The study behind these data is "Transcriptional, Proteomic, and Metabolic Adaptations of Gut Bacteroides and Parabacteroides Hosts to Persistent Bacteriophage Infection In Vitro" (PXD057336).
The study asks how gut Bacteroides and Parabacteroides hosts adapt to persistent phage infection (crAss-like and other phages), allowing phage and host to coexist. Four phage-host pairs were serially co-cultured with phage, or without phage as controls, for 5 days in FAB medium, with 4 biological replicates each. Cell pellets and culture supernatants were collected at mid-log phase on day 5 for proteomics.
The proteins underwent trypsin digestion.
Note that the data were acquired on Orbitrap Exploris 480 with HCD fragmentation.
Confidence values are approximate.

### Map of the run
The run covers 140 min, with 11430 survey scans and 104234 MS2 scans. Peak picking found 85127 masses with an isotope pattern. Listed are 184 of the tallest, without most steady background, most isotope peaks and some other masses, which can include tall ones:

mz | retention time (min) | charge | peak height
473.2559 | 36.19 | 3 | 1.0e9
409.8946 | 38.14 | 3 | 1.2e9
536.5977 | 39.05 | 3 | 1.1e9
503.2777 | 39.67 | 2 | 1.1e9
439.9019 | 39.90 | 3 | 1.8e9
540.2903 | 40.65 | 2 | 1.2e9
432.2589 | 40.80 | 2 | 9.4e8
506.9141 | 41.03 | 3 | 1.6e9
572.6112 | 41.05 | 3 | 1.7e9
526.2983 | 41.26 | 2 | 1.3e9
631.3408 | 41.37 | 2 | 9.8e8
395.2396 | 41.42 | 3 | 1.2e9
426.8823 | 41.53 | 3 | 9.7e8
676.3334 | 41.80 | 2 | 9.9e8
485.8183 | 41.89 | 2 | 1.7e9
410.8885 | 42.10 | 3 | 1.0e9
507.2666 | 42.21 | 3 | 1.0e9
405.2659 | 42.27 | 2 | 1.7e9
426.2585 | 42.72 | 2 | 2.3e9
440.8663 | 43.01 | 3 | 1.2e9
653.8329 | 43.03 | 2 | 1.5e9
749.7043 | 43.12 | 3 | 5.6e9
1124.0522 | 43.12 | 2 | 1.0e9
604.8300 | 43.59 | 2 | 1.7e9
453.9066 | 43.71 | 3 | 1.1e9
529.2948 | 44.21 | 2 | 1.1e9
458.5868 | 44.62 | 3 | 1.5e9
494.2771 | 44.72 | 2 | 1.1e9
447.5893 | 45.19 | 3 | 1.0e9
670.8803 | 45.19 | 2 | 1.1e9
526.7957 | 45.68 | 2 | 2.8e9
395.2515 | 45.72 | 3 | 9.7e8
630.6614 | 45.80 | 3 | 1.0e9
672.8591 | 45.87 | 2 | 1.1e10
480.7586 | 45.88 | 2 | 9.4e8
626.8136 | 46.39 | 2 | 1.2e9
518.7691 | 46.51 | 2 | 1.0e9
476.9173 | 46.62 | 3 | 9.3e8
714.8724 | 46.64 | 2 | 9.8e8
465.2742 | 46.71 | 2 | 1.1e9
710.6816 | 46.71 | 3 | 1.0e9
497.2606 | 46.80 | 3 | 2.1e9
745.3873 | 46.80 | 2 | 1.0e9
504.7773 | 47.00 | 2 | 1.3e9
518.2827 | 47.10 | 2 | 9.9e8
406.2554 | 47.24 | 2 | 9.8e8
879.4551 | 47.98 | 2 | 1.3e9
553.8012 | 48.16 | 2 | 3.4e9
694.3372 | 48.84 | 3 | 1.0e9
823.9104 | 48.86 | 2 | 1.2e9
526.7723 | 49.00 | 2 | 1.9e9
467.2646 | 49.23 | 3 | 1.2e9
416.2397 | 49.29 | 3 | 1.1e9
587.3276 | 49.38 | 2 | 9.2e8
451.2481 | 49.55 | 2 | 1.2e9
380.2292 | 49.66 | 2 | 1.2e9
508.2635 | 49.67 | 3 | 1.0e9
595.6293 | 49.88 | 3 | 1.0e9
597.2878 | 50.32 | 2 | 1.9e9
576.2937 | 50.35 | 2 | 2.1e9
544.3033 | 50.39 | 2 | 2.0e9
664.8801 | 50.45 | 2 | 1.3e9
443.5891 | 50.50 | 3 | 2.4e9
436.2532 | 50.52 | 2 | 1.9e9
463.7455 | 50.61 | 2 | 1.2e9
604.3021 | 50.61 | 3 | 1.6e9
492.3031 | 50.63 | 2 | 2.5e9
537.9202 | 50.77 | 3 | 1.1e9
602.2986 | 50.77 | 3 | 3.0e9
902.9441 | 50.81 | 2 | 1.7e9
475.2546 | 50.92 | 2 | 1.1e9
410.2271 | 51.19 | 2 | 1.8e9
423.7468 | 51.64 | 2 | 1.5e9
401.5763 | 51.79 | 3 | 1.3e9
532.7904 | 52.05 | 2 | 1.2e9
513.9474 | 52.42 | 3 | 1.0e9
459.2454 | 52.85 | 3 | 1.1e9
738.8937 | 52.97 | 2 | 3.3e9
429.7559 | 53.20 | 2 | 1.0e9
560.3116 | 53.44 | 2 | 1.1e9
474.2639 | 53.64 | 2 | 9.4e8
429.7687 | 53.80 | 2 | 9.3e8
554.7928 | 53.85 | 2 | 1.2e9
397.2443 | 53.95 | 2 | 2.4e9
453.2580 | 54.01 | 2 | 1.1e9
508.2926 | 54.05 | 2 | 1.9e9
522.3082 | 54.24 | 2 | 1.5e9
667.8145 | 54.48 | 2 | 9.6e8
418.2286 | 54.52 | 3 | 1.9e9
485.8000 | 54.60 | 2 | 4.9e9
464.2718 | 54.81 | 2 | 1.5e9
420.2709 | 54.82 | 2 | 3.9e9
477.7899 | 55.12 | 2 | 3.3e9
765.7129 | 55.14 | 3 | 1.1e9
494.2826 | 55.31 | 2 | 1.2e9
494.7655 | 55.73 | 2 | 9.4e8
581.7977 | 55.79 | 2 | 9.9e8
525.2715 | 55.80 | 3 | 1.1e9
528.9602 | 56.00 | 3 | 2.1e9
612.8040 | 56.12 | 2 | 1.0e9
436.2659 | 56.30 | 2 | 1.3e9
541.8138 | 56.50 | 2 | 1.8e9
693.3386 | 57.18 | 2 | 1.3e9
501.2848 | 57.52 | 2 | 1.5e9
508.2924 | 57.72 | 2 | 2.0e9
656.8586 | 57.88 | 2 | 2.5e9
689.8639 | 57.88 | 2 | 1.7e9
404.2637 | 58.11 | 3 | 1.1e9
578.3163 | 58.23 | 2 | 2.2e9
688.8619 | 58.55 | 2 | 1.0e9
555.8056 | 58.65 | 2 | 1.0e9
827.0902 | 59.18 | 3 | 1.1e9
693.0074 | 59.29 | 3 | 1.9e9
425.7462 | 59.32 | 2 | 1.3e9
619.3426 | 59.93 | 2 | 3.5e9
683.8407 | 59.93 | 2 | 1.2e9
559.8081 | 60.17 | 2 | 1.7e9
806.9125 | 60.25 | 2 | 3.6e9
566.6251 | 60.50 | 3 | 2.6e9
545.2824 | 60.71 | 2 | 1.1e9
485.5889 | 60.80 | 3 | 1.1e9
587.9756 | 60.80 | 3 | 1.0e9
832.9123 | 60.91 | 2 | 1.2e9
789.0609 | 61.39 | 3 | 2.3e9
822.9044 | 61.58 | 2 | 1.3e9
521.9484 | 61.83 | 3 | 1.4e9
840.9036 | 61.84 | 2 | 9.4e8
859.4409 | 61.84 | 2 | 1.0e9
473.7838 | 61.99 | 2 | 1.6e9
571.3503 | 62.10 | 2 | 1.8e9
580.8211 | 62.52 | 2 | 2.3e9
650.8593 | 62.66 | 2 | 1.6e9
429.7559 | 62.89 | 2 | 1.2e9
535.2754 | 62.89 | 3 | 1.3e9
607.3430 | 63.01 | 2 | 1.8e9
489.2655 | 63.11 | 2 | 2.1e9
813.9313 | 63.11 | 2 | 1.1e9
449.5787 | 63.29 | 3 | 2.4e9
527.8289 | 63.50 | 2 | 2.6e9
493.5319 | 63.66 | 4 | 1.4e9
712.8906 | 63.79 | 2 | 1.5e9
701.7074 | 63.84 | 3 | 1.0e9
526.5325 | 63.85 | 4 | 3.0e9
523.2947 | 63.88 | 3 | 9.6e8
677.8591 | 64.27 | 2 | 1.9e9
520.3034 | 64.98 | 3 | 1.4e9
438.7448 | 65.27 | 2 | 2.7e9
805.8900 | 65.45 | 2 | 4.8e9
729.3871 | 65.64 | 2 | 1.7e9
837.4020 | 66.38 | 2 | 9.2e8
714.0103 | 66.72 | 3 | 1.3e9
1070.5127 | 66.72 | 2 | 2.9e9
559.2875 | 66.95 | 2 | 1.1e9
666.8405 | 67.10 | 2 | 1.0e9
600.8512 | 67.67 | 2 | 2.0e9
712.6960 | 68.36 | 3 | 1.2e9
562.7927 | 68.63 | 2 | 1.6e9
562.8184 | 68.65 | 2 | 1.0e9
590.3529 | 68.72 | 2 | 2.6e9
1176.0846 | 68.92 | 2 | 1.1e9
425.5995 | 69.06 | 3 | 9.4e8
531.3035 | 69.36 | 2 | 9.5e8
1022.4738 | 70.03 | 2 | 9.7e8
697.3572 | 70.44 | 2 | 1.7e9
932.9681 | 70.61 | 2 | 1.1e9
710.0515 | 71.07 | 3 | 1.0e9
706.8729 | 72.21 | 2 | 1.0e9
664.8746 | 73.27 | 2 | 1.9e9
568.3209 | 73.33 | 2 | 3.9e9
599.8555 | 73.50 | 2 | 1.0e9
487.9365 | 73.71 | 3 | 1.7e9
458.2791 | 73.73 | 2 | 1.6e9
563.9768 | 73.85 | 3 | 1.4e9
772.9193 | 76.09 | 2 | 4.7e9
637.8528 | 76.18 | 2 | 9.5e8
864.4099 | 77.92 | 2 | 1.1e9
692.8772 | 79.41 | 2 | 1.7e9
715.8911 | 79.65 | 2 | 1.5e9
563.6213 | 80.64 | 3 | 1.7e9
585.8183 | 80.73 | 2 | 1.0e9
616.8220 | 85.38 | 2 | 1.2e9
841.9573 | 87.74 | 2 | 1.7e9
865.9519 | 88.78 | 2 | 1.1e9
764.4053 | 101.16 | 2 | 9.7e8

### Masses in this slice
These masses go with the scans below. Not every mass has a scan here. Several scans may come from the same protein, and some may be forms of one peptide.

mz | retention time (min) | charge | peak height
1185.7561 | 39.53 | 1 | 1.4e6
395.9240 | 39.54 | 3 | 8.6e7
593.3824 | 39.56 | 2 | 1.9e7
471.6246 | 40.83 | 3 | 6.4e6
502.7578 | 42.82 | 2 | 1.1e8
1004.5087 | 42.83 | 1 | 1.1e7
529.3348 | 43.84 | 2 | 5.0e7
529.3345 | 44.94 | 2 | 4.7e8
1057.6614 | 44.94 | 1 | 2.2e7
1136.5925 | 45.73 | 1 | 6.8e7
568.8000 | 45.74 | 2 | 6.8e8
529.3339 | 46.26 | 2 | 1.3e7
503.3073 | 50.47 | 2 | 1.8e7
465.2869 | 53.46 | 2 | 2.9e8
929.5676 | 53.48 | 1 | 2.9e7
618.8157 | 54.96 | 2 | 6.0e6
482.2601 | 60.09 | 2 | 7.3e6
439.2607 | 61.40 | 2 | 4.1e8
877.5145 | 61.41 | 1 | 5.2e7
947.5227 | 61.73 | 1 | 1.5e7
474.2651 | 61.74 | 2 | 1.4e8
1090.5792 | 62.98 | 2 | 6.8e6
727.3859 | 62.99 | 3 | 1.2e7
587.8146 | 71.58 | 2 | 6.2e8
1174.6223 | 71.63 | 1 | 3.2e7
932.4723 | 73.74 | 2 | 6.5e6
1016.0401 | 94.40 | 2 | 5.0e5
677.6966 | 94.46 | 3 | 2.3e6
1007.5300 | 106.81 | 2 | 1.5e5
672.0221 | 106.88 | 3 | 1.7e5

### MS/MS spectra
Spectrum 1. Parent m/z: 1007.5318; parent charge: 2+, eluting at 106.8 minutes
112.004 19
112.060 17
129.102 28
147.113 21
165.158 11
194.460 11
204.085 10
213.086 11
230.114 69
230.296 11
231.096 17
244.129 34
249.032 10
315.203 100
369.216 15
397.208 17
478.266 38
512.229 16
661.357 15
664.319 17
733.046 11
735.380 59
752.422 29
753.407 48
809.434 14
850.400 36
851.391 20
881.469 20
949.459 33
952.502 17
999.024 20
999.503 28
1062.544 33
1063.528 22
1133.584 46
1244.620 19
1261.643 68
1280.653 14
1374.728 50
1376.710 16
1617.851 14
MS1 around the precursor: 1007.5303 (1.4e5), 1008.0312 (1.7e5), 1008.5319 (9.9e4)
Labelled peaks: 147.113 is y1 +K; 315.203 is y3 +PA; 478.266 is y4 +Y; 664.319 is y6 +GE; 735.380 is y7 +A; 850.400 is y8 +D; 949.459 is y9 +V; 1062.544 is y10 +L; 1133.584 is y11 +A; 1261.643 is y12 +Q; 1374.728 is y13 +I; 1617.851 is y15 +DK; 809.434 is y15++; 397.208 is b4; 512.229 is b5 +D; 753.407 is b7 +KI; 881.469 is b8 +Q; 952.502 is b9 +A; 129.102 is y1-H2O; 1244.620 is y12-NH3; 369.216 is a4; 999.024 is p-NH3++; 244.129 is DK internal
Sequences that fit:
* [Gln->pyro-Glu]-QSVVDKIQALVDAGEYPAK: 0.99
Protein: Nucleotidyltransferase (DWX27_10775, A0A412P901, Bacteroides intestinalis)

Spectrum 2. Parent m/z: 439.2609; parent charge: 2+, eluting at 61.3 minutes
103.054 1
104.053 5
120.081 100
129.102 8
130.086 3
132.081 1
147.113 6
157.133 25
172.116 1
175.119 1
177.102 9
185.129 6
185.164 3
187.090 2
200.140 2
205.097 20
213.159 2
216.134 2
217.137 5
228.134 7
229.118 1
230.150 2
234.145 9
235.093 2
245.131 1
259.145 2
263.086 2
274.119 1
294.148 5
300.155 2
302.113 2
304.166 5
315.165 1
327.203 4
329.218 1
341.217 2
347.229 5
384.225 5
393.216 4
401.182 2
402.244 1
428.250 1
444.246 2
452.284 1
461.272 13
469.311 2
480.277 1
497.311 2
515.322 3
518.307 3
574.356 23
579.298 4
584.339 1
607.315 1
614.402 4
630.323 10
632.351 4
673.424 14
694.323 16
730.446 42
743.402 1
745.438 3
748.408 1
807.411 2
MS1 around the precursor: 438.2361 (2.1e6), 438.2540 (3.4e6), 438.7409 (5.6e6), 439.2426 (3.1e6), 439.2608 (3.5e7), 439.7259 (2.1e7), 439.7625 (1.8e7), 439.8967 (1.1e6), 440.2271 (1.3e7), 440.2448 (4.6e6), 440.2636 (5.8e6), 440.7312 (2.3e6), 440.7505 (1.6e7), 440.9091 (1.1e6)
Labelled peaks: 147.113 is y1 +K; 234.145 is y2 +S; 347.229 is y3 +I; 461.272 is y4 +N; 574.356 is y5 +I; 673.424 is y6 +V; 730.446 is y7 +G; 205.097 is b2 +FG; 304.166 is b3 +V; 129.102 is y1-H2O; 130.086 is y1-NH3; 216.134 is y2-H2O; 329.218 is y3-H2O; 444.246 is y4-NH3; 177.102 is a2; 185.164 is VI-CO internal; 200.140 is IN-CO internal; 213.159 is VI internal; 228.134 is IN internal; 315.165 is NIS internal; 327.203 is VIN internal; 341.217 is INI internal; 384.225 is GVIN internal; 428.250 is INIS internal; 120.081 is immonium F
Sequences that fit:
* FGVINISK: 0.99
Protein: Glucose-6-phosphate isomerase (pgi, A0A3E4KYN7, Bacteroides intestinalis)
Probable co-eluting peptide: ALDWVM[Oxidation]K/2 at m/z 439.73, with 185.129 is b2; 294.148 is y2; 300.155 is b3; 393.216 is y3; 579.298 is y4; 694.323 is y5; 807.411 is y6

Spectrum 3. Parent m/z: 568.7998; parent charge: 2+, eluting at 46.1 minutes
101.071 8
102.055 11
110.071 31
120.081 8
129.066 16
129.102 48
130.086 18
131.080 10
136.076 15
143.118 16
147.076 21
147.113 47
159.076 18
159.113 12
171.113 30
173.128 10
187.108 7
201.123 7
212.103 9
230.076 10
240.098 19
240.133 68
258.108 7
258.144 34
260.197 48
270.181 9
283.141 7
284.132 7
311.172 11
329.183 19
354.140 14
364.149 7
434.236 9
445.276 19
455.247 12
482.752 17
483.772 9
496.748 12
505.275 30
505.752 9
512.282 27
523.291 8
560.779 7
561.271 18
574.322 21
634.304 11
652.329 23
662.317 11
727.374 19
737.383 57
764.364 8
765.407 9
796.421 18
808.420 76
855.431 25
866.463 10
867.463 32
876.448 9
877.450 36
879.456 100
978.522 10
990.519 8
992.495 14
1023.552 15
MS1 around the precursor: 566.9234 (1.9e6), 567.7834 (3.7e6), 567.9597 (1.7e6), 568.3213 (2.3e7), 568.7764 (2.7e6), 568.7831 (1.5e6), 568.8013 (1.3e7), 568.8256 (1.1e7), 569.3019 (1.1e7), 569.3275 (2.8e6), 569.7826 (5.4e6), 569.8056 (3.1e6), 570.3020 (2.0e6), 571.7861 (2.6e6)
Labelled peaks: 147.113 is y1 +K; 445.276 is y4 +AQV; 574.322 is y5 +E; 737.383 is y6 +Y; 808.420 is y7 +A; 879.456 is y8 +A; 978.522 is y9 +V; 159.076 is b2 +AS; 258.144 is b3 +V; 329.183 is b4 +A; 129.102 is y1-H2O; 130.086 is y1-NH3; 240.133 is b3-H2O; 311.172 is b4-H2O; 131.080 is a2; 143.118 is VA-CO internal; 159.113 is SV-CO internal; 171.113 is VA internal; 187.108 is SV internal; 364.149 is AYE internal; 101.071 is immonium Q; 102.055 is immonium E; 136.076 is immonium Y
Sequences that fit:
* ASVAAYEAQVK: 0.99
Protein: Glucose-6-phosphate isomerase (pgi, A0A3E4KYN7, Bacteroides intestinalis)

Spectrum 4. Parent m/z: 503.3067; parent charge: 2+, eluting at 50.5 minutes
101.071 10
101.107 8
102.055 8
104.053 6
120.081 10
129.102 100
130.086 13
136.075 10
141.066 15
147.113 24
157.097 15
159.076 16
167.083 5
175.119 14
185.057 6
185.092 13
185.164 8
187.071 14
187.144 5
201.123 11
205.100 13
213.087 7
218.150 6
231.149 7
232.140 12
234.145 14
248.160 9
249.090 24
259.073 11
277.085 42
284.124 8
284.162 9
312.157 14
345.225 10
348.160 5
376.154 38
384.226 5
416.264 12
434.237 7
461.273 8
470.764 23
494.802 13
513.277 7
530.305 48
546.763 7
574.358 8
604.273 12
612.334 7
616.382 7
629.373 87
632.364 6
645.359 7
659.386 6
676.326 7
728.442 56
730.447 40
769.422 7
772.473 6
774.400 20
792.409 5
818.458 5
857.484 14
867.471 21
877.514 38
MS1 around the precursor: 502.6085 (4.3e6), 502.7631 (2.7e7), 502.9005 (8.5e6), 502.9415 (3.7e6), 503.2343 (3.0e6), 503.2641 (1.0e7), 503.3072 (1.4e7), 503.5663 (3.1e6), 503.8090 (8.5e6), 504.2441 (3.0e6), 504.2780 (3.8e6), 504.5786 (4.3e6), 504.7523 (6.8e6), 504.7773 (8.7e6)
Against scan 2, this peptide measures about 128.09 Da heavier. Shared peaks include scan 2's y1, y2, y4, y5 and y7.
Labelled peaks: 147.113 is y1 +K; 234.145 is y2 +S; 461.273 is y4 +NI; 574.358 is y5 +I; 730.447 is y7 +GV; 877.514 is y8 +F; 659.386 is b6; 772.473 is b7 +I; 129.102 is y1-H2O; 130.086 is y1-NH3; 101.107 is a1; 120.081 is immonium F
Sequences that fit:
* KFGVINISK: 0.99
Protein: Glucose-6-phosphate isomerase (pgi, A0A3E4KYN7, Bacteroides intestinalis)
Probable co-eluting peptide: M[Oxidation]EVVNALGR/2 at m/z 502.76, with 175.119 is y1; 232.140 is y2; 277.085 is b2; 345.225 is y3; 376.154 is b3; 416.264 is y4; 530.305 is y5; 629.373 is y6; 728.442 is y7; 857.484 is y8

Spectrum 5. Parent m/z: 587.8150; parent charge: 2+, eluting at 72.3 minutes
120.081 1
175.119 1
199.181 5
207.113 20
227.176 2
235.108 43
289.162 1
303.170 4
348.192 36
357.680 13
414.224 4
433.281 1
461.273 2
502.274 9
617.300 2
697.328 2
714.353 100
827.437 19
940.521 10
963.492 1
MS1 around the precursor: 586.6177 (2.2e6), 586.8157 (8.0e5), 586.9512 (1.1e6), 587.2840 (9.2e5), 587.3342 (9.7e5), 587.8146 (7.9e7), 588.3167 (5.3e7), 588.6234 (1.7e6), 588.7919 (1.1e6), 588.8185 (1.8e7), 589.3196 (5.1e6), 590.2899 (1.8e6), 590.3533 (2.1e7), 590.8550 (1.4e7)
Labelled peaks: 175.119 is y1 +R; 289.162 is y3 +GG; 502.274 is y5 +NV; 617.300 is y6 +D; 714.353 is y7 +P; 357.680 is y7++; 827.437 is y8 +I; 414.224 is y8++; 940.521 is y9 +I; 235.108 is b2 +SF; 348.192 is b3 +I; 461.273 is b4 +I; 697.328 is y7-NH3; 207.113 is a2; 433.281 is a4; 199.181 is II-CO internal; 227.176 is II internal; 120.081 is immonium F
Sequences that fit:
* SFIIPDNVGGR: 0.99
Protein: Glucose-6-phosphate isomerase (pgi, A0A3E4KYN7, Bacteroides intestinalis)

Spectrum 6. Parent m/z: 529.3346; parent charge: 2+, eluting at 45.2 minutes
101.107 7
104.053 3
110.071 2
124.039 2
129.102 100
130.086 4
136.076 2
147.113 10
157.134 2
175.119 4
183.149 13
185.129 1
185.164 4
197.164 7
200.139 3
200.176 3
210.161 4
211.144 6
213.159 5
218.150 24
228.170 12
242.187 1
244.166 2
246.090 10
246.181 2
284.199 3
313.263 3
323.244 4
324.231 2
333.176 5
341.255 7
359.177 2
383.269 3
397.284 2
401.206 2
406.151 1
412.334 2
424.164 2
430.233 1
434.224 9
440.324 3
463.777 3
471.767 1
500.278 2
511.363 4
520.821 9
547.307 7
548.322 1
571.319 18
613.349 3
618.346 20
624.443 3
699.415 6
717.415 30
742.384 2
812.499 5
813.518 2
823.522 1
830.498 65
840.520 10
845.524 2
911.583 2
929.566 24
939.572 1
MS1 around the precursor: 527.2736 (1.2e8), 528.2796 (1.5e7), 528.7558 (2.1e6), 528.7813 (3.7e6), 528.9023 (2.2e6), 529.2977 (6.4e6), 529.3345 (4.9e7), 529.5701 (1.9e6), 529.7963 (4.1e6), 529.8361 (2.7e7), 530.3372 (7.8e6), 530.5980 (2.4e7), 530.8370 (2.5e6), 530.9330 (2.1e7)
Labelled peaks: 147.113 is y1 +K; 218.150 is y2 +A; 333.176 is y3 +D; 434.224 is y4 +T; 547.307 is y5 +I; 618.346 is y6 +A; 717.415 is y7 +V; 830.498 is y8 +I; 929.566 is y9 +V; 228.170 is b2 +KV; 341.255 is b3 +I; 440.324 is b4 +V; 511.363 is b5 +A; 624.443 is b6 +I; 840.520 is b8 +TD; 129.102 is y1-H2O; 130.086 is y1-NH3; 200.139 is y2-H2O; 210.161 is b2-H2O; 211.144 is b2-NH3; 323.244 is b3-H2O; 324.231 is b3-NH3; 101.107 is a1; 200.176 is a2; 313.263 is a3; 520.821 is p-NH3++; 157.134 is AI-CO internal; 185.129 is AI internal; 185.164 is VI-CO internal; 213.159 is VI internal; 284.199 is IVA internal; 397.284 is IVAI internal; 401.206 is AITD internal
Sequences that fit:
* KVIVAITDAK: 0.99
Protein: Glucose-6-phosphate isomerase (pgi, A0A3E4KYN7, Bacteroides intestinalis)

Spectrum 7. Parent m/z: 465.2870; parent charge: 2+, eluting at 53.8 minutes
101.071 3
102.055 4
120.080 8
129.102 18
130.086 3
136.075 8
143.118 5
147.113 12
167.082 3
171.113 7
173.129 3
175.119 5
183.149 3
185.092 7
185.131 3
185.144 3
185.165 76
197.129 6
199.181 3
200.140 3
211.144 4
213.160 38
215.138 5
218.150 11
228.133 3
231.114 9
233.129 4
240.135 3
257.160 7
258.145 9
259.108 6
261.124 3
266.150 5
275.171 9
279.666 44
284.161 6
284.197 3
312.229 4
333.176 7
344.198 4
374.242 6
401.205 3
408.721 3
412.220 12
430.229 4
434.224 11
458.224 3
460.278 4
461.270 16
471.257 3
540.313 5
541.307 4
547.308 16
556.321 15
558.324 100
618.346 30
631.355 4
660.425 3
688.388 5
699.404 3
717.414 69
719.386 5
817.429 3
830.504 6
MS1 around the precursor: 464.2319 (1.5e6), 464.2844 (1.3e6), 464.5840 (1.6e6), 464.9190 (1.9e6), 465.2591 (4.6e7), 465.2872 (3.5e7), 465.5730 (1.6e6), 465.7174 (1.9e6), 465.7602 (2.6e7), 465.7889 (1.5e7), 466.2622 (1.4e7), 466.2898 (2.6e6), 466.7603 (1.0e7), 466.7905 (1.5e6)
Relative to scan 6, this peptide measures about 128.10 Da lighter. Recurring here: that scan's y1, y2, y3, y4, y5, y6, y7 and y8. Moved by the same mass: scan 6's b3 to 213.160 (b2 here), b4 to 312.229 (b3 here).
Labelled peaks: 147.113 is y1 +K; 218.150 is y2 +A; 333.176 is y3 +D; 434.224 is y4 +T; 547.308 is y5 +I; 618.346 is y6 +A; 717.414 is y7 +V; 830.504 is y8 +I; 213.160 is b2 +VI; 312.229 is b3 +V; 129.102 is y1-H2O; 130.086 is y1-NH3; 200.140 is y2-H2O; 699.404 is y7-H2O; 185.165 is a2; 143.118 is VA-CO internal; 171.113 is VA internal; 197.129 is IT-H2O internal; 215.138 is IT internal; 284.197 is IVA internal; 401.205 is AITD internal
Sequences that fit:
* VIVAITDAK: 0.99
Protein: Glucose-6-phosphate isomerase (pgi, A0A3E4KYN7, Bacteroides intestinalis)

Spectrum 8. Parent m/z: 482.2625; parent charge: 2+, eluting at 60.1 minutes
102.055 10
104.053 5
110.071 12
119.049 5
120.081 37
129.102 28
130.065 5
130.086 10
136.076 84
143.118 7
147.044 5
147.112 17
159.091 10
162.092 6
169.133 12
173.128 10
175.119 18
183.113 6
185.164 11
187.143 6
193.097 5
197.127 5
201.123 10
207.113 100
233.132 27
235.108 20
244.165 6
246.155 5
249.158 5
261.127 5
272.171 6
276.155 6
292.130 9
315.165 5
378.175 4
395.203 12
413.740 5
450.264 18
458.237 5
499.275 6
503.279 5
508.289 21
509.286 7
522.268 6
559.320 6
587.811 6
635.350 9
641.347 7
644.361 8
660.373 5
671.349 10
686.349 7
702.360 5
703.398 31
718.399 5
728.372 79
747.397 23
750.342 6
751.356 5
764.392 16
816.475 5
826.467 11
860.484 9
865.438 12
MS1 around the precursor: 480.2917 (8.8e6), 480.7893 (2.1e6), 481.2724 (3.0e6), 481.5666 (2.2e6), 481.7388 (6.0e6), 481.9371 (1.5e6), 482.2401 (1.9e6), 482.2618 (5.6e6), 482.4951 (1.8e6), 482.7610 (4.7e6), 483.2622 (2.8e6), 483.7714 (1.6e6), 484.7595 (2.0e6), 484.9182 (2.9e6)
Labelled peaks: 147.112 is y1 +K; 276.155 is y2 +E; 503.279 is y4 +NI; 703.398 is y6 +SL; 816.475 is y7 +I; 261.127 is b2 +M[Oxidation]I; 129.102 is y1-H2O; 130.086 is y1-NH3; 197.127 is b2-CH4SO; 671.349 is b6-NH3; 233.132 is a2; 450.264 is p-CH4SO++; 102.055 is immonium E; 104.053 is immonium M
Sequences that fit:
* M[Oxidation]ISLNIEK: 0.90
Protein: Glucose-6-phosphate isomerase (pgi, A0A3E4KYN7, Bacteroides intestinalis)
Probable co-eluting peptide: SFGYIYGR/2 at m/z 481.74, with 175.119 is y1; 235.108 is b2; 292.130 is b3; 395.203 is y3; 508.289 is y4; 728.372 is y6

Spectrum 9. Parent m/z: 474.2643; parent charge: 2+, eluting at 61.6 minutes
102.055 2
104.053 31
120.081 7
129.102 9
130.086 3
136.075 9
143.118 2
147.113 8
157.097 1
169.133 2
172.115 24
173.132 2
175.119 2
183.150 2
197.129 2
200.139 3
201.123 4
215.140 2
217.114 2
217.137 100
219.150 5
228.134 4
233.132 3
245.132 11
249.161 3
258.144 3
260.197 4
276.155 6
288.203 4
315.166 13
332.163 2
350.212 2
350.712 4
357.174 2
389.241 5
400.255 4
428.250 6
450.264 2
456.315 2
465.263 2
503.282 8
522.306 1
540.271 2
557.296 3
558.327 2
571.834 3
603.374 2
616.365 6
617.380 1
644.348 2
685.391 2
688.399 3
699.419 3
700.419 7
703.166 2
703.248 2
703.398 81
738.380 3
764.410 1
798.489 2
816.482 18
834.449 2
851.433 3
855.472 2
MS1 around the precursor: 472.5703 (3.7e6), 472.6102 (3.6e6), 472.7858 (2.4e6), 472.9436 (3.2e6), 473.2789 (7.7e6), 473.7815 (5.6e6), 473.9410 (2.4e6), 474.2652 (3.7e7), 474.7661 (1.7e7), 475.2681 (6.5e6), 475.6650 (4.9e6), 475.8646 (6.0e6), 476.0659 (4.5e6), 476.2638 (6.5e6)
Compared with scan 8, the neutral mass is about 16.00 Da lighter. The peaks in common include that scan's y1, y2, y4, y6 and y7. Shifted by that mass: that scan's b2 to 245.132.
Labelled peaks: 147.113 is y1 +K; 276.155 is y2 +E; 389.241 is y3 +I; 503.282 is y4 +N; 616.365 is y5 +L; 703.398 is y6 +S; 816.482 is y7 +I; 245.132 is b2 +MI; 332.163 is b3 +S; 129.102 is y1-H2O; 130.086 is y1-NH3; 258.144 is y2-H2O; 685.391 is y6-H2O; 217.137 is a2; 465.263 is p-H2O++; 200.139 is LN-CO internal; 201.123 is IS internal; 228.134 is LN internal; 315.166 is SLN internal; 357.174 is NIE internal; 428.250 is ISLN internal; 102.055 is immonium E; 104.053 is immonium M
Sequences that fit:
* MISLNIEK: 0.99
Protein: Glucose-6-phosphate isomerase (pgi, A0A3E4KYN7, Bacteroides intestinalis)

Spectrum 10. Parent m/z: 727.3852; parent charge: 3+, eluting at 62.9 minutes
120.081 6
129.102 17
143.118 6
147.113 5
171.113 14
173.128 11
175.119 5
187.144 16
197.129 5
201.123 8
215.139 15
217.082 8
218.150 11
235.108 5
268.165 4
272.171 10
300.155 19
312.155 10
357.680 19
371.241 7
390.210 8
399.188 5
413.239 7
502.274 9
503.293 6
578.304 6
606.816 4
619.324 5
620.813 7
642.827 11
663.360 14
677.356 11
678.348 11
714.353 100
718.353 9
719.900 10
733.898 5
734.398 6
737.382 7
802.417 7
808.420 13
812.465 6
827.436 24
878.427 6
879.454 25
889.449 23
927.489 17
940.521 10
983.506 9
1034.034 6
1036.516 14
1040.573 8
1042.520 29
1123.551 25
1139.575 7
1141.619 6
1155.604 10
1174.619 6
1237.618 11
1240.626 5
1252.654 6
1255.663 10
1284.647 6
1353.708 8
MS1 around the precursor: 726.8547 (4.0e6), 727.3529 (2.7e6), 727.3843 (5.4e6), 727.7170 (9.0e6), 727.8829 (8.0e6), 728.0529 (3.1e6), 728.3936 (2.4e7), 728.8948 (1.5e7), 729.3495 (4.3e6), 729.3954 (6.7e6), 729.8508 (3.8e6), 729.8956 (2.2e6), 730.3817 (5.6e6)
Against scan 5, this peptide measures about 1005.52 Da heavier. Recurring here: that scan's y1, y5, y7, y7++, y8 and y9. Moved by the same mass: that scan's b2 to 1240.626 (b11 here), b3 to 1353.708 (b12 here).
Labelled peaks: 175.119 is y1 +R; 502.274 is y5; 714.353 is y7 +PD; 357.680 is y7++; 827.436 is y8 +I; 940.521 is y9 +I; 1174.619 is y11 +SF; 983.506 is y18++; 1034.034 is y19++ +T; 215.139 is b2 +IT; 878.427 is b8; 1240.626 is b11 +KSF; 620.813 is b11++; 1353.708 is b12 +I; 677.356 is b12++; 733.898 is b13++ +I; 197.129 is b2-H2O; 268.165 is b3-H2O; 187.144 is a2; 120.081 is immonium F; 734.398 is b13++ iso1
Sequences that fit:
* ITADKEGYKSFIIPDNVGGR: 0.90
Protein: Glucose-6-phosphate isomerase (pgi, A0A3E4KYN7, Bacteroides intestinalis)
Probable co-eluting peptide: VAELYAAFEKDAK/2 at m/z 727.88, with 147.113 is y1; 171.113 is b2; 218.150 is y2; 300.155 is b3; 413.239 is b4; 737.382 is y6; 808.420 is y7; 879.454 is y8; 1042.520 is y9; 1155.604 is y10; 1237.618 is b11; 1284.647 is y11

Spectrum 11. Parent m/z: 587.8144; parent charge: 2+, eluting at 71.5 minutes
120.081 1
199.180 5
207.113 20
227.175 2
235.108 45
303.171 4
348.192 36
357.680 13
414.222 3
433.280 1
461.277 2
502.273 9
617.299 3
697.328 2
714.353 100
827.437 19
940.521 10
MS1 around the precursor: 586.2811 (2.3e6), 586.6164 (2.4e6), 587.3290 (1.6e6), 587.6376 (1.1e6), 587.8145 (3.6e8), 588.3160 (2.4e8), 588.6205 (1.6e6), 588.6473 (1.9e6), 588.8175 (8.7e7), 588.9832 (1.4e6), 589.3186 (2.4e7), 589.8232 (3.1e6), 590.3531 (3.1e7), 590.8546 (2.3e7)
The same precursor as scan 5. Shared peaks include scan 5's b4, y5, y6, y7, y7++, y8, y8++ and y9.
Labelled peaks: 502.273 is y5; 617.299 is y6 +D; 714.353 is y7 +P; 357.680 is y7++; 827.437 is y8 +I; 414.222 is y8++; 940.521 is y9 +I; 235.108 is b2 +SF; 348.192 is b3 +I; 461.277 is b4 +I; 697.328 is y7-NH3; 207.113 is a2; 433.280 is a4; 199.180 is II-CO internal; 227.175 is II internal; 120.081 is immonium F
Sequences that fit:
* SFIIPDNVGGR: 0.98
Protein: Glucose-6-phosphate isomerase (pgi, A0A3E4KYN7, Bacteroides intestinalis)

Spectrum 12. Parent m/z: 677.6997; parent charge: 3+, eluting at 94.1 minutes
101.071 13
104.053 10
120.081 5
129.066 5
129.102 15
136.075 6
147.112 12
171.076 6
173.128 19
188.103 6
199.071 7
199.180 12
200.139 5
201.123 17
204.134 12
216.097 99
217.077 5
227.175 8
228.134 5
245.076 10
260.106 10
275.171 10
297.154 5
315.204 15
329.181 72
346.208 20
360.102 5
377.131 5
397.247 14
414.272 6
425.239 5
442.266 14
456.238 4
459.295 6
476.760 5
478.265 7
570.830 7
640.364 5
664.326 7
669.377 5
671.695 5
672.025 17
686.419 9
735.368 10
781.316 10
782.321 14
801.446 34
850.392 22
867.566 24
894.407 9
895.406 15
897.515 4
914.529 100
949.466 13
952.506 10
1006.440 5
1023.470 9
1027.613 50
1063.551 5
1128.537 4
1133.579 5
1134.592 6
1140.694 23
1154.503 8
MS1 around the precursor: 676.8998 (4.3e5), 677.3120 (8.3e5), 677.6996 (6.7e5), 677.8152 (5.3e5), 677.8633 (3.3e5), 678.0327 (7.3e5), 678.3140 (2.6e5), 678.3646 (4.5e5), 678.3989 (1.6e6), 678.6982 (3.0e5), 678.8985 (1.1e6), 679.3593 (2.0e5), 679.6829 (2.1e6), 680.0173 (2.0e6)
Against scan 1, the neutral mass is about 17.03 Da heavier. Shared peaks include that scan's y1, y3, y4, y6, y7, y8, y9 and y11.
Labelled peaks: 147.112 is y1 +K; 315.204 is y3 +PA; 478.265 is y4 +Y; 664.326 is y6 +GE; 735.368 is y7 +A; 850.392 is y8 +D; 949.466 is y9 +V; 1133.579 is y11 +AL; 216.097 is b2 +QS; 329.181 is b6++; 129.102 is y1-H2O; 200.139 is y2-H2O; 201.123 is y2-NH3; 199.071 is b2-NH3; 297.154 is b3-H2O; 952.506 is b9-NH3; 476.760 is b9-NH3++; 101.071 is a1; 188.103 is a2; 671.695 is p-H2O+++; 672.025 is p-NH3+++; 136.075 is immonium Y; 1134.592 is y11 iso1
Sequences that fit:
* QSVVDKIQALVDAGEYPAK: 0.99
Protein: Nucleotidyltransferase (DWX27_10775, A0A412P901, Bacteroides intestinalis)
Probable co-eluting peptide: TNLILDNLIAAGK/2 at m/z 678.40, with 204.134 is y2; 275.171 is y3; 346.208 is y4; 442.266 is b4; 459.295 is y5; 686.419 is y7; 801.446 is y8; 914.529 is y9; 1027.613 is y10; 1140.694 is y11

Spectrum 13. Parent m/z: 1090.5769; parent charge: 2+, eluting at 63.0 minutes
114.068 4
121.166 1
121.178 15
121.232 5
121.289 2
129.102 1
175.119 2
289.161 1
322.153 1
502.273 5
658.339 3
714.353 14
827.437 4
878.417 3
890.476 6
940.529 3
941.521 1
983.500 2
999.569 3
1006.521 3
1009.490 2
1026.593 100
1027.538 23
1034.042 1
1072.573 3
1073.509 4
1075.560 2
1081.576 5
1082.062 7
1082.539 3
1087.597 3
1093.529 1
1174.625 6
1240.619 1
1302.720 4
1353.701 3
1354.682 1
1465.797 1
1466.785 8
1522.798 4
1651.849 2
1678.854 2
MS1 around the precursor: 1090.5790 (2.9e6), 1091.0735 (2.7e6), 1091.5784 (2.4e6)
Same neutral mass as scan 10, in a different charge state and at about the same time. The peaks in common include scan 10's y1, y5, y7, y8, y9, y11, y18++ and y19++.
Labelled peaks: 175.119 is y1 +R; 289.161 is y3 +GG; 502.273 is y5 +NV; 714.353 is y7 +PD; 827.437 is y8 +I; 940.529 is y9 +I; 1087.597 is y10 +F; 1174.625 is y11 +S; 1302.720 is y12 +K; 1465.797 is y13 +Y; 1522.798 is y14 +G; 1651.849 is y15 +E; 890.476 is y16++ +K; 983.500 is y18++ +AD; 1034.042 is y19++ +T; 658.339 is b6; 878.417 is b8 +GY; 1006.521 is b9 +K; 1240.619 is b11 +SF; 1353.701 is b12 +I; 1466.785 is b13 +I; 1678.854 is b15 +PD; 1075.560 is b10-H2O; 1081.576 is p-H2O++; 1082.062 is p-NH3++
Sequences that fit:
* ITADKEGYKSFIIPDNVGGR: 0.90
Protein: Glucose-6-phosphate isomerase (pgi, A0A3E4KYN7, Bacteroides intestinalis)

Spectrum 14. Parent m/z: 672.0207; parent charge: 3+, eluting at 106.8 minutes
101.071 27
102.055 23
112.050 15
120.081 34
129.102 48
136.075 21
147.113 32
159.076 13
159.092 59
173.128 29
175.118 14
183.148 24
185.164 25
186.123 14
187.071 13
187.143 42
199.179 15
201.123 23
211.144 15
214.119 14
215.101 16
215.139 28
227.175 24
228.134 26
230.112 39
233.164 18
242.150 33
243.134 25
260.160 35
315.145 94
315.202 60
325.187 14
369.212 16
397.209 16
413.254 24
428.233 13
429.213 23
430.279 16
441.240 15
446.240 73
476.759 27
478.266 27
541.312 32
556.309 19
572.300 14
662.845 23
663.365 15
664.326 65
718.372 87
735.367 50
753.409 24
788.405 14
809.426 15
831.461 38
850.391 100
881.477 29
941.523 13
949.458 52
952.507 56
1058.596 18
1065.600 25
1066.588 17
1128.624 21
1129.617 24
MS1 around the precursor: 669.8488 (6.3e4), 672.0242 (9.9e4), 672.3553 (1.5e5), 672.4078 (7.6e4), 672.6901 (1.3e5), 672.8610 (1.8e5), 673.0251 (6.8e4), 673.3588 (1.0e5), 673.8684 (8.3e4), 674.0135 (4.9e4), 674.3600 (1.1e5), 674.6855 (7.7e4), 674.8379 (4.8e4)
The same neutral mass as scan 1, in a different charge state and at about the same time. The peaks in common include scan 1's y1, y3, y4, y6, y7, y8, y9 and y15++.
Labelled peaks: 147.113 is y1 +K; 315.202 is y3 +PA; 478.266 is y4 +Y; 664.326 is y6 +GE; 735.367 is y7 +A; 850.391 is y8 +D; 949.458 is y9 +V; 809.426 is y15++; 397.209 is b4; 753.409 is b7 +DKI; 881.477 is b8 +Q; 441.240 is b8++; 952.507 is b9 +A; 476.759 is b9++; 1065.600 is b10 +L; 129.102 is y1-H2O; 201.123 is y2-NH3; 369.212 is a4; 101.071 is immonium Q; 102.055 is immonium E; 136.075 is immonium Y
Sequences that fit:
* [Gln->pyro-Glu]-QSVVDKIQALVDAGEYPAK: 0.99
Protein: Nucleotidyltransferase (DWX27_10775, A0A412P901, Bacteroides intestinalis)

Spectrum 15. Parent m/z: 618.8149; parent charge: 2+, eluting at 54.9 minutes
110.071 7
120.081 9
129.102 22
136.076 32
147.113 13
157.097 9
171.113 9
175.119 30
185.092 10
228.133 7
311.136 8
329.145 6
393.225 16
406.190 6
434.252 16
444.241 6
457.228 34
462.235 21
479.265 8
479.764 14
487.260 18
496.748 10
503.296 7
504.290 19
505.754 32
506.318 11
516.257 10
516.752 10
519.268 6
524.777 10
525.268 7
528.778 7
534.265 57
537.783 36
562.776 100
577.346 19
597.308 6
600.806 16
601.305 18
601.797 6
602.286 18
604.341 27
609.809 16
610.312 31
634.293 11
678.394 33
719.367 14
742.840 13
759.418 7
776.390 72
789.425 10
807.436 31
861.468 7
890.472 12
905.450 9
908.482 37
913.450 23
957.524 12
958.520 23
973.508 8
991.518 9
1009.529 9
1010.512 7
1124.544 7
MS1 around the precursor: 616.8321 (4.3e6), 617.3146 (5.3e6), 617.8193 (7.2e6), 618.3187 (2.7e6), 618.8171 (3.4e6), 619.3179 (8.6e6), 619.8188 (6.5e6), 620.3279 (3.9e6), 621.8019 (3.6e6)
Labelled peaks: 175.119 is y1 +R; 393.225 is y3 +AF; 577.346 is y5 +AL; 678.394 is y6 +T; 807.436 is y7 +E; 908.482 is y8 +T; 1009.529 is y9 +T; 329.145 is b4; 789.425 is y7-H2O; 890.472 is y8-H2O; 991.518 is y9-H2O; 537.783 is y10-H2O++; 311.136 is b4-H2O; 609.809 is p-H2O++; 120.081 is immonium F
Sequences that fit:
* SGT[Dehydrated]TTETALAFR: 0.35
* SGTT[Dehydrated]TETALAFR: 0.30
* S[Dehydrated]GTTTETALAFR: 0.25
Protein: Glucose-6-phosphate isomerase (pgi, A0A3E4KYN7, Bacteroides intestinalis)

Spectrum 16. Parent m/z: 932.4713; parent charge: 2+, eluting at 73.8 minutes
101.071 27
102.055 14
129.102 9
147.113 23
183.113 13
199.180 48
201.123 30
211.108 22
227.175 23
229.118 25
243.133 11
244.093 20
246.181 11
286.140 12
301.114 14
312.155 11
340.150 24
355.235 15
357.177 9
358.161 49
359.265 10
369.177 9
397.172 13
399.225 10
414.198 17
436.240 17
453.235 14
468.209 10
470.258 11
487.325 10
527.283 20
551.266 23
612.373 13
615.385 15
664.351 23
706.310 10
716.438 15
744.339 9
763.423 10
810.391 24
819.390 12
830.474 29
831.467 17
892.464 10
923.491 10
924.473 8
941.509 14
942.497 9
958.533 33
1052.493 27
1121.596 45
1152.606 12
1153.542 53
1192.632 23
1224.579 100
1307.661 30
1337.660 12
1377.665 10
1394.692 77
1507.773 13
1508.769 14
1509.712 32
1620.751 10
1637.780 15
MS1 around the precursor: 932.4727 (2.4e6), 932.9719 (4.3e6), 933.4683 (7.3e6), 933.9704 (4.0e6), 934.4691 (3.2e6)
Labelled peaks: 147.113 is y1 +K; 436.240 is y4 +TTS; 551.266 is y5 +D; 664.351 is y6 +L; 763.423 is y7 +V; 892.464 is y8 +E; 1052.493 is y9 +C[Carbamidomethyl]; 1153.542 is y10 +T; 1224.579 is y11 +A; 1337.660 is y12 +I; 1394.692 is y13 +G; 1509.712 is y14 +D; 1637.780 is y15 +Q; 819.390 is y15++; 227.175 is b2 +LI; 355.235 is b3 +Q; 470.258 is b4 +D; 527.283 is b5 +G; 129.102 is y1-H2O; 1377.665 is y13-NH3; 1620.751 is y15-NH3; 810.391 is y15-H2O++; 453.235 is b4-NH3; 199.180 is a2; 244.093 is QD internal; 286.140 is DGI internal; 301.114 is QDG internal; 357.177 is IQD internal; 414.198 is IQDG internal; 101.071 is immonium Q; 102.055 is immonium E
Sequences that fit:
* LIQDGIATC[Carbamidomethyl]EVLDTTSK: 0.99
Protein: Nucleotidyltransferase (DWX27_10775, A0A412P901, Bacteroides intestinalis)
Probable co-eluting peptide: EVELSDAYQNTGAQLVK/2 at m/z 932.97, with 229.118 is b2; 246.181 is y2; 358.161 is b3; 359.265 is y3; 487.325 is y4; 615.385 is y6; 744.339 is b7; 830.474 is y8; 958.533 is y9; 1121.596 is y10; 1192.632 is y11; 1307.661 is y12; 1507.773 is y14

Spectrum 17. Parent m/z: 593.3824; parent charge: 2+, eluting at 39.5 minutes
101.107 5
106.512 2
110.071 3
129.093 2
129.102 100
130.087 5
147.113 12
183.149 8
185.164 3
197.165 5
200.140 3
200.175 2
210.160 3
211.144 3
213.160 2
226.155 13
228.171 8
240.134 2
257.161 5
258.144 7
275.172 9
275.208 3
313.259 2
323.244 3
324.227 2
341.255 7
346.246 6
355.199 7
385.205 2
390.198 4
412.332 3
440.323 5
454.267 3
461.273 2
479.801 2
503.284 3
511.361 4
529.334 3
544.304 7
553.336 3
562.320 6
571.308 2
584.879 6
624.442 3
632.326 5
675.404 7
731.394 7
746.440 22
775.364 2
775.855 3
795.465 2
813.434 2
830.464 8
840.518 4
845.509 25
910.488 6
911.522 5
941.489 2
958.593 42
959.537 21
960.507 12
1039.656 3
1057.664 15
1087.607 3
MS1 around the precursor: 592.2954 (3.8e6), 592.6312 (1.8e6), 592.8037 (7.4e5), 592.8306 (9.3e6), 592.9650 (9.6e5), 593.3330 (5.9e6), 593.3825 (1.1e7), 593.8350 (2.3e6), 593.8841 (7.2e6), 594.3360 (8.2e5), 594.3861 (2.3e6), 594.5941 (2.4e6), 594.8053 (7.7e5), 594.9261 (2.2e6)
Against scan 6, this peptide measures about 128.10 Da heavier. Recurring here: scan 6's b2, b3, b4, b5, b6, b8 and y1. Moved by the same mass: scan 6's y2 to 346.246 (y3 here), y3 to 461.273 (y4 here), y4 to 562.320 (y5 here), y5 to 675.404 (y6 here), y6 to 746.440 (y7 here).
Labelled peaks: 147.113 is y1 +K; 275.208 is y2 +K; 346.246 is y3 +A; 461.273 is y4 +D; 562.320 is y5 +T; 675.404 is y6 +I; 746.440 is y7 +A; 845.509 is y8 +V; 958.593 is y9 +I; 479.801 is y9++; 1057.664 is y10 +V; 529.334 is y10++; 228.171 is b2 +KV; 341.255 is b3 +I; 440.323 is b4 +V; 511.361 is b5 +A; 624.442 is b6 +I; 840.518 is b8 +TD; 1039.656 is b10 +AK; 129.102 is y1-H2O; 130.087 is y1-NH3; 544.304 is y5-H2O; 210.160 is b2-H2O; 211.144 is b2-NH3; 323.244 is b3-H2O; 324.227 is b3-NH3; 101.107 is a1; 200.175 is a2; 313.259 is a3; 185.164 is VI-CO internal; 200.140 is AK internal; 213.160 is VI internal
Sequences that fit:
* KVIVAITDAKK: 0.99
Protein: Glucose-6-phosphate isomerase (pgi, A0A3E4KYN7, Bacteroides intestinalis)

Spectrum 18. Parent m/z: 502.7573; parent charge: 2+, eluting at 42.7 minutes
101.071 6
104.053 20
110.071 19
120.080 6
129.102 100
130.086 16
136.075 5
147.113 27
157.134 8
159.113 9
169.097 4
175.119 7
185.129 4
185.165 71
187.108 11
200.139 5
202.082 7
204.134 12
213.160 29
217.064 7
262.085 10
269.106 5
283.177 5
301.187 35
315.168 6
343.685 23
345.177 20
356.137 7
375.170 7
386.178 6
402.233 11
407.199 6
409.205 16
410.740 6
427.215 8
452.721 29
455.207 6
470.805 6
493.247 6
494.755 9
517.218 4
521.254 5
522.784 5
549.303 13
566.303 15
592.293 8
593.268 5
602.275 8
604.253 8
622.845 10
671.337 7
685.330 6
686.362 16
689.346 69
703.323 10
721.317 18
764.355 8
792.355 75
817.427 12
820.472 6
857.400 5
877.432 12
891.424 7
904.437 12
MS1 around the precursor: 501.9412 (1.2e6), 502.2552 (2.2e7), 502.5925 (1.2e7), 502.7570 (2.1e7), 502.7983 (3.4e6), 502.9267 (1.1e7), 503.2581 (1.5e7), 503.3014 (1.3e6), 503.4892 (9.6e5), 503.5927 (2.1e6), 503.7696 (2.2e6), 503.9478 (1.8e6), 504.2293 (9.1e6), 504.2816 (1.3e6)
Labelled peaks: 147.113 is y1 +K; 407.199 is y3 +ME; 721.317 is y7; 792.355 is y8 +A; 891.424 is y9 +V; 213.160 is b2 +LV; 129.102 is y1-H2O; 130.086 is y1-NH3; 185.165 is a2; 104.053 is immonium M
Sequences that fit:
* LVAGAADMEK: 0.98
Protein: Glucose-6-phosphate isomerase (pgi, A0A3E4KYN7, Bacteroides intestinalis)
Probable co-eluting peptide: VSMHFTPGK/2 at m/z 502.26, with 187.108 is b2; 204.134 is y2; 301.187 is y3; 402.233 is y4; 455.207 is b4; 549.303 is y5; 602.275 is b5; 686.362 is y6; 703.323 is b6; 857.400 is b8; 904.437 is y8

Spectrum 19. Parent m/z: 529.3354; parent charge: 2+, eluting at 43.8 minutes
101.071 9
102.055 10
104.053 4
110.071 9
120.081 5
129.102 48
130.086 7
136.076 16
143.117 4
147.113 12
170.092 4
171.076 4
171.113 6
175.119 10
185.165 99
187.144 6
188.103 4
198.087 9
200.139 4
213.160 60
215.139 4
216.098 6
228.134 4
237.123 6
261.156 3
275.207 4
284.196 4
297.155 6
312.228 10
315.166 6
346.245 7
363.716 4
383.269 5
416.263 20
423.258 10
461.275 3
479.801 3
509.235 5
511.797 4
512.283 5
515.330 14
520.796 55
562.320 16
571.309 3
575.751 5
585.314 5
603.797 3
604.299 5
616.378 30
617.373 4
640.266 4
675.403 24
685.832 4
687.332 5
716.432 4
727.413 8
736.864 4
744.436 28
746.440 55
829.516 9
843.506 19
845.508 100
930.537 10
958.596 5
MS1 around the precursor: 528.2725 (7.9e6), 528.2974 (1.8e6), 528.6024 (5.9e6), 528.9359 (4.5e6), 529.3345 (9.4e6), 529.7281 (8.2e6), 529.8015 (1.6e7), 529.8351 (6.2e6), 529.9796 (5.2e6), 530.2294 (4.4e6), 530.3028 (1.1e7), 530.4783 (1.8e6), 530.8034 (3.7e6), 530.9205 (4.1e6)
Against scan 17, the neutral mass is about 128.09 Da lighter. The peaks in common include scan 17's y3, y4, y5, y6, y7, y8, y9 and y9++. Moved by the same mass: scan 17's b3 to 213.160 (b2 here), b4 to 312.228 (b3 here), b5 to 383.269 (b4 here).
Labelled peaks: 147.113 is y1 +K; 275.207 is y2 +K; 346.245 is y3 +A; 461.275 is y4 +D; 562.320 is y5 +T; 675.403 is y6 +I; 746.440 is y7 +A; 845.508 is y8 +V; 423.258 is y8++; 958.596 is y9 +I; 479.801 is y9++; 213.160 is b2 +VI; 312.228 is b3 +V; 383.269 is b4 +A; 129.102 is y1-H2O; 130.086 is y1-NH3; 185.165 is a2; 143.117 is VA-CO internal; 171.113 is VA internal; 187.144 is IT-CO internal; 200.139 is AK internal; 215.139 is IT internal; 284.196 is IVA internal
Sequences that fit:
* VIVAITDAKK: 0.99
Protein: Glucose-6-phosphate isomerase (pgi, A0A3E4KYN7, Bacteroides intestinalis)
Probable co-eluting peptide: QSVQTVGAIR/2 at m/z 529.80, with 175.119 is y1; 216.098 is b2; 315.166 is b3; 416.263 is y4; 515.330 is y5; 616.378 is y6; 744.436 is y7; 843.506 is y8; 930.537 is y9

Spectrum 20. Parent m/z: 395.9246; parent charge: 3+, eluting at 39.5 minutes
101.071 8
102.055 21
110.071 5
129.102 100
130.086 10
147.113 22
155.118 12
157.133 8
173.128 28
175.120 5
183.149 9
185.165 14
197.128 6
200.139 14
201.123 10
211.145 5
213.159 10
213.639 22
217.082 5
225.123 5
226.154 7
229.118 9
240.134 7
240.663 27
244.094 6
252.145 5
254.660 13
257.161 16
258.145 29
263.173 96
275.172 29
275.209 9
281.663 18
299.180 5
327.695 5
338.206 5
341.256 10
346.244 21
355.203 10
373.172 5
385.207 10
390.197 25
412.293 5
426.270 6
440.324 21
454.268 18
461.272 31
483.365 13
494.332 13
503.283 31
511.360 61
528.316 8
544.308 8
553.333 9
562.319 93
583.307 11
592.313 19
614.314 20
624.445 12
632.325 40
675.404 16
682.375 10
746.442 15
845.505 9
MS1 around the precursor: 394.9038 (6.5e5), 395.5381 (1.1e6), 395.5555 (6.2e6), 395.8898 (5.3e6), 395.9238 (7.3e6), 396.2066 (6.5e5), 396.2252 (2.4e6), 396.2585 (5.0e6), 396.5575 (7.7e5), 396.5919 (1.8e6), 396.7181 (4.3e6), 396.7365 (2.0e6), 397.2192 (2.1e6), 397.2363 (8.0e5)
The same neutral mass as scan 17, in a different charge state and at about the same time. Recurring here: scan 17's y1, y2, y3, y4, y5, y6, y7 and y8.
Labelled peaks: 147.113 is y1 +K; 275.209 is y2 +K; 346.244 is y3 +A; 461.272 is y4 +D; 562.319 is y5 +T; 281.663 is y5++; 675.404 is y6 +I; 338.206 is y6++; 746.442 is y7 +A; 845.505 is y8 +V; 341.256 is b3 +KVI; 440.324 is b4 +V; 511.360 is b5 +A; 624.445 is b6 +I; 129.102 is y1-H2O; 130.086 is y1-NH3; 544.308 is y5-H2O; 211.145 is b2-NH3; 494.332 is b5-NH3; 483.365 is a5
Sequences that fit:
* KVIVAITDAKK: 0.99
Protein: Glucose-6-phosphate isomerase (pgi, A0A3E4KYN7, Bacteroides intestinalis)

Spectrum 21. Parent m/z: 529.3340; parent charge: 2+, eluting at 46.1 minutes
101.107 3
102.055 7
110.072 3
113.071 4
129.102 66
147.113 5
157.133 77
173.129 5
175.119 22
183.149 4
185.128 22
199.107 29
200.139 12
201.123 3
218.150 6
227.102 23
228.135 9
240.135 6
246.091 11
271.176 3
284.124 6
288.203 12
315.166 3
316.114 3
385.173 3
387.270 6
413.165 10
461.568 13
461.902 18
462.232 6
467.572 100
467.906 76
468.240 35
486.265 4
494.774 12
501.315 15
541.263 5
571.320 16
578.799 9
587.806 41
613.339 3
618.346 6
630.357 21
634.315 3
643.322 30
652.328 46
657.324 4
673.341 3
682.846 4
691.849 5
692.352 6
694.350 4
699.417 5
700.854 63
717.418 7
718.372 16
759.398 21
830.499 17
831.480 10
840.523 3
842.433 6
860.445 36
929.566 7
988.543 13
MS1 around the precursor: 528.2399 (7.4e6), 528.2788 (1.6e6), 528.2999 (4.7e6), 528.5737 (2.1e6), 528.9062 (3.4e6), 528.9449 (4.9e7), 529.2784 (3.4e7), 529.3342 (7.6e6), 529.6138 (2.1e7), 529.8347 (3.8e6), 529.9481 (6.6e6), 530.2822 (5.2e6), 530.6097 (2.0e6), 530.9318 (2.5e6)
Same precursor as scan 6. Shared peaks include scan 6's b8, y1, y2, y6, y7, y8 and y9.
Labelled peaks: 147.113 is y1 +K; 218.150 is y2 +A; 618.346 is y6; 717.418 is y7 +V; 830.499 is y8 +I; 929.566 is y9 +V; 840.523 is b8; 129.102 is y1-H2O; 200.139 is y2-H2O; 201.123 is y2-NH3; 315.166 is y3-H2O; 101.107 is a1
Sequences that fit:
* KVIVAITDAK: 0.90
Protein: Glucose-6-phosphate isomerase (pgi, A0A3E4KYN7, Bacteroides intestinalis)
Probable co-eluting peptide: ALPEGEKTEENVLR/3 at m/z 528.94, with 175.119 is y1; 185.128 is b2; 288.203 is y2; 387.270 is y3; 501.315 is y4; 630.357 is y5; 759.398 is y6; 860.445 is y7; 988.543 is y8

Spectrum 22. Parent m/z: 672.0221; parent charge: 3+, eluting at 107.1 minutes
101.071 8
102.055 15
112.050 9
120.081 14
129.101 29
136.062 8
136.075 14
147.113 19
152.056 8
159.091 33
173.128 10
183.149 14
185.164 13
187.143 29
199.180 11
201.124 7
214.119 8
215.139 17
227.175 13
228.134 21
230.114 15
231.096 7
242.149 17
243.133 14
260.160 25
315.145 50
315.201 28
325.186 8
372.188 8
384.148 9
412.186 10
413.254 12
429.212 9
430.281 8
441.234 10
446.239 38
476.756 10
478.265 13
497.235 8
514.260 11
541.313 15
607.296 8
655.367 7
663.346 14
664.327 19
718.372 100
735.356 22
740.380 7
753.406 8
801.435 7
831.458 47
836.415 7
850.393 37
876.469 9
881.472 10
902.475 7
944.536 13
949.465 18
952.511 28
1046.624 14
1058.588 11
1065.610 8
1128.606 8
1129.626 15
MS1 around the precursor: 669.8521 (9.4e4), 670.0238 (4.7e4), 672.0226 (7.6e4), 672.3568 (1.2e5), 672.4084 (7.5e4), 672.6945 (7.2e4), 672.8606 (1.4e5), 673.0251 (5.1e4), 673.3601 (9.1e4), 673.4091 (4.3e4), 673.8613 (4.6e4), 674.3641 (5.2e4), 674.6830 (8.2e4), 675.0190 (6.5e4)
The same precursor as scan 14 and at about the same time. Recurring here: scan 14's b10, y1, y3, y4, y6, y7, y8 and y9.
Labelled peaks: 147.113 is y1 +K; 315.201 is y3 +PA; 478.265 is y4 +Y; 664.327 is y6 +GE; 735.356 is y7 +A; 850.393 is y8 +D; 949.465 is y9 +V; 753.406 is b7; 881.472 is b8 +Q; 441.234 is b8++; 952.511 is b9 +A; 476.756 is b9++; 1065.610 is b10 +L; 129.101 is y1-H2O; 201.124 is y2-NH3; 101.071 is immonium Q; 102.055 is immonium E; 136.075 is immonium Y
Sequences that fit:
* [Gln->pyro-Glu]-QSVVDKIQALVDAGEYPAK: 0.98
Protein: Nucleotidyltransferase (DWX27_10775, A0A412P901, Bacteroides intestinalis)

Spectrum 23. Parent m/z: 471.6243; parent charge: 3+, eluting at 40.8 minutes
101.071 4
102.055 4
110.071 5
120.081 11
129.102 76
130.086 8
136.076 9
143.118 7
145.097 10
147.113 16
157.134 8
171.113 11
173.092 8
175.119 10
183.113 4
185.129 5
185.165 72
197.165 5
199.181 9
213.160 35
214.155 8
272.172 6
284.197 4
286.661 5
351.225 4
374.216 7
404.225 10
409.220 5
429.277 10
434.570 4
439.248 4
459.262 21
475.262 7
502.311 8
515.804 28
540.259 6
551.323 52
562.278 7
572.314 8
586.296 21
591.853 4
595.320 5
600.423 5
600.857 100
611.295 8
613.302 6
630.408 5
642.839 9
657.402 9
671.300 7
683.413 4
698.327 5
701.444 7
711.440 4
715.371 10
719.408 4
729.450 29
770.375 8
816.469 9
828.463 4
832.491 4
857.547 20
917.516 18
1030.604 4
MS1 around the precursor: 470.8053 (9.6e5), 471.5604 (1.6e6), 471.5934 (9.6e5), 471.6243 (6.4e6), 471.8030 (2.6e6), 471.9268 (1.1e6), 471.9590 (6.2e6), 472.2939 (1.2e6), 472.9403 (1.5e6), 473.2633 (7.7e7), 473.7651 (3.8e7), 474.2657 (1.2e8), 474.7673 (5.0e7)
Compared with scan 19, this peptide measures about 355.19 Da heavier. Shared peaks include that scan's b2. Moved by the same mass: that scan's y1 to 502.311 (y5 here), y2 to 630.408 (y6 here), y3 to 701.444 (y7 here), y4 to 816.469 (y8 here), y5 to 917.516 (y9 here).
Labelled peaks: 175.119 is y1 +R; 374.216 is y4 +GAA; 502.311 is y5 +K; 630.408 is y6 +K; 701.444 is y7 +A; 351.225 is y7++; 816.469 is y8 +D; 917.516 is y9 +T; 459.262 is y9++; 1030.604 is y10 +I; 515.804 is y10++; 551.323 is y11++ +A; 600.857 is y12++ +V; 657.402 is y13++ +I; 213.160 is b2 +VI; 591.853 is y12-H2O++; 185.165 is a2; 143.118 is VA-CO internal; 157.134 is AI-CO internal; 171.113 is VA internal; 185.129 is AI internal; 284.197 is IVA internal
Sequences that fit:
* VIVAITDAKKGAAR: 0.99
Protein: Glucose-6-phosphate isomerase (pgi, A0A3E4KYN7, Bacteroides intestinalis)
Probable co-eluting peptide: RGDIGNTSAMYAR/3 at m/z 471.23, with 409.220 is y3; 540.259 is y4; 611.295 is y5; 613.302 is b6; 698.327 is y6

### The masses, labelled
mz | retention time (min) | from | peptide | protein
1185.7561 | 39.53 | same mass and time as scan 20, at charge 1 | KVIVAITDAKK | pgi
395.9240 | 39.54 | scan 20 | KVIVAITDAKK | pgi
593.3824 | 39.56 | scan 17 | KVIVAITDAKK | pgi
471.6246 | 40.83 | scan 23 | VIVAITDAKKGAAR | pgi
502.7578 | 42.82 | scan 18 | LVAGAADMEK | pgi
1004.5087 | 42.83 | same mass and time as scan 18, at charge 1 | LVAGAADMEK | pgi
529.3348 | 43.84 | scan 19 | VIVAITDAKK | pgi
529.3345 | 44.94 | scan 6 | KVIVAITDAK | pgi
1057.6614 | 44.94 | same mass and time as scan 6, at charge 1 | KVIVAITDAK | pgi
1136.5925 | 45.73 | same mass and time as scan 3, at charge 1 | ASVAAYEAQVK | pgi
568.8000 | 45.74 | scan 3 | ASVAAYEAQVK | pgi
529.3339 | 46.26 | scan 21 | KVIVAITDAK | pgi
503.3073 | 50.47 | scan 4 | KFGVINISK | pgi
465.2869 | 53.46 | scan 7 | VIVAITDAK | pgi
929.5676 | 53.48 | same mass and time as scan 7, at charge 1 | VIVAITDAK | pgi
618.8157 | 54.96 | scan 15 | SGT[Dehydrated]TTETALAFR (site uncertain) | pgi
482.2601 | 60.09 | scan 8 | M[Oxidation]ISLNIEK | pgi
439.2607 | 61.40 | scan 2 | FGVINISK | pgi
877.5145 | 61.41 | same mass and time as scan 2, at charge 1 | FGVINISK | pgi
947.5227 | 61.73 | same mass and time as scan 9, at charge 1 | MISLNIEK | pgi
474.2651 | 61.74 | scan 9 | MISLNIEK | pgi
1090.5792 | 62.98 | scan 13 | ITADKEGYKSFIIPDNVGGR | pgi
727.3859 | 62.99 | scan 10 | ITADKEGYKSFIIPDNVGGR | pgi
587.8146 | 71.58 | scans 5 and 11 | SFIIPDNVGGR | pgi
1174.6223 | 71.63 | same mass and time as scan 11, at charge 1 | SFIIPDNVGGR | pgi
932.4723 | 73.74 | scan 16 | LIQDGIATC[Carbamidomethyl]EVLDTTSK | Nucleotidyltransferase (A0A412P901)
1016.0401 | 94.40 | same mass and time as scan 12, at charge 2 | QSVVDKIQALVDAGEYPAK | Nucleotidyltransferase (A0A412P901)
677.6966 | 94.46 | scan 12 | QSVVDKIQALVDAGEYPAK | Nucleotidyltransferase (A0A412P901)
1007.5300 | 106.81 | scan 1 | [Gln->pyro-Glu]-QSVVDKIQALVDAGEYPAK | Nucleotidyltransferase (A0A412P901)
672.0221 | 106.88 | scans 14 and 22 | [Gln->pyro-Glu]-QSVVDKIQALVDAGEYPAK | Nucleotidyltransferase (A0A412P901)

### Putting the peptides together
- Scans 1, 12, 14, 16 and 22: 2 peptides of Nucleotidyltransferase (DWX27_10775, A0A412P901, Bacteroides intestinalis). These scans cover residues 256-272 and 283-301 of its 303 residues.
- Scans 2, 3, 4, 5, 6, 7, 8, 9, 10, 11, 13, 15, 17, 18, 19, 20, 21 and 23: 13 peptides of Glucose-6-phosphate isomerase (pgi, A0A3E4KYN7, Bacteroides intestinalis). These scans cover residues 1-8, 16-26, 132-152, 169-203 and 225-234 of its 445 residues.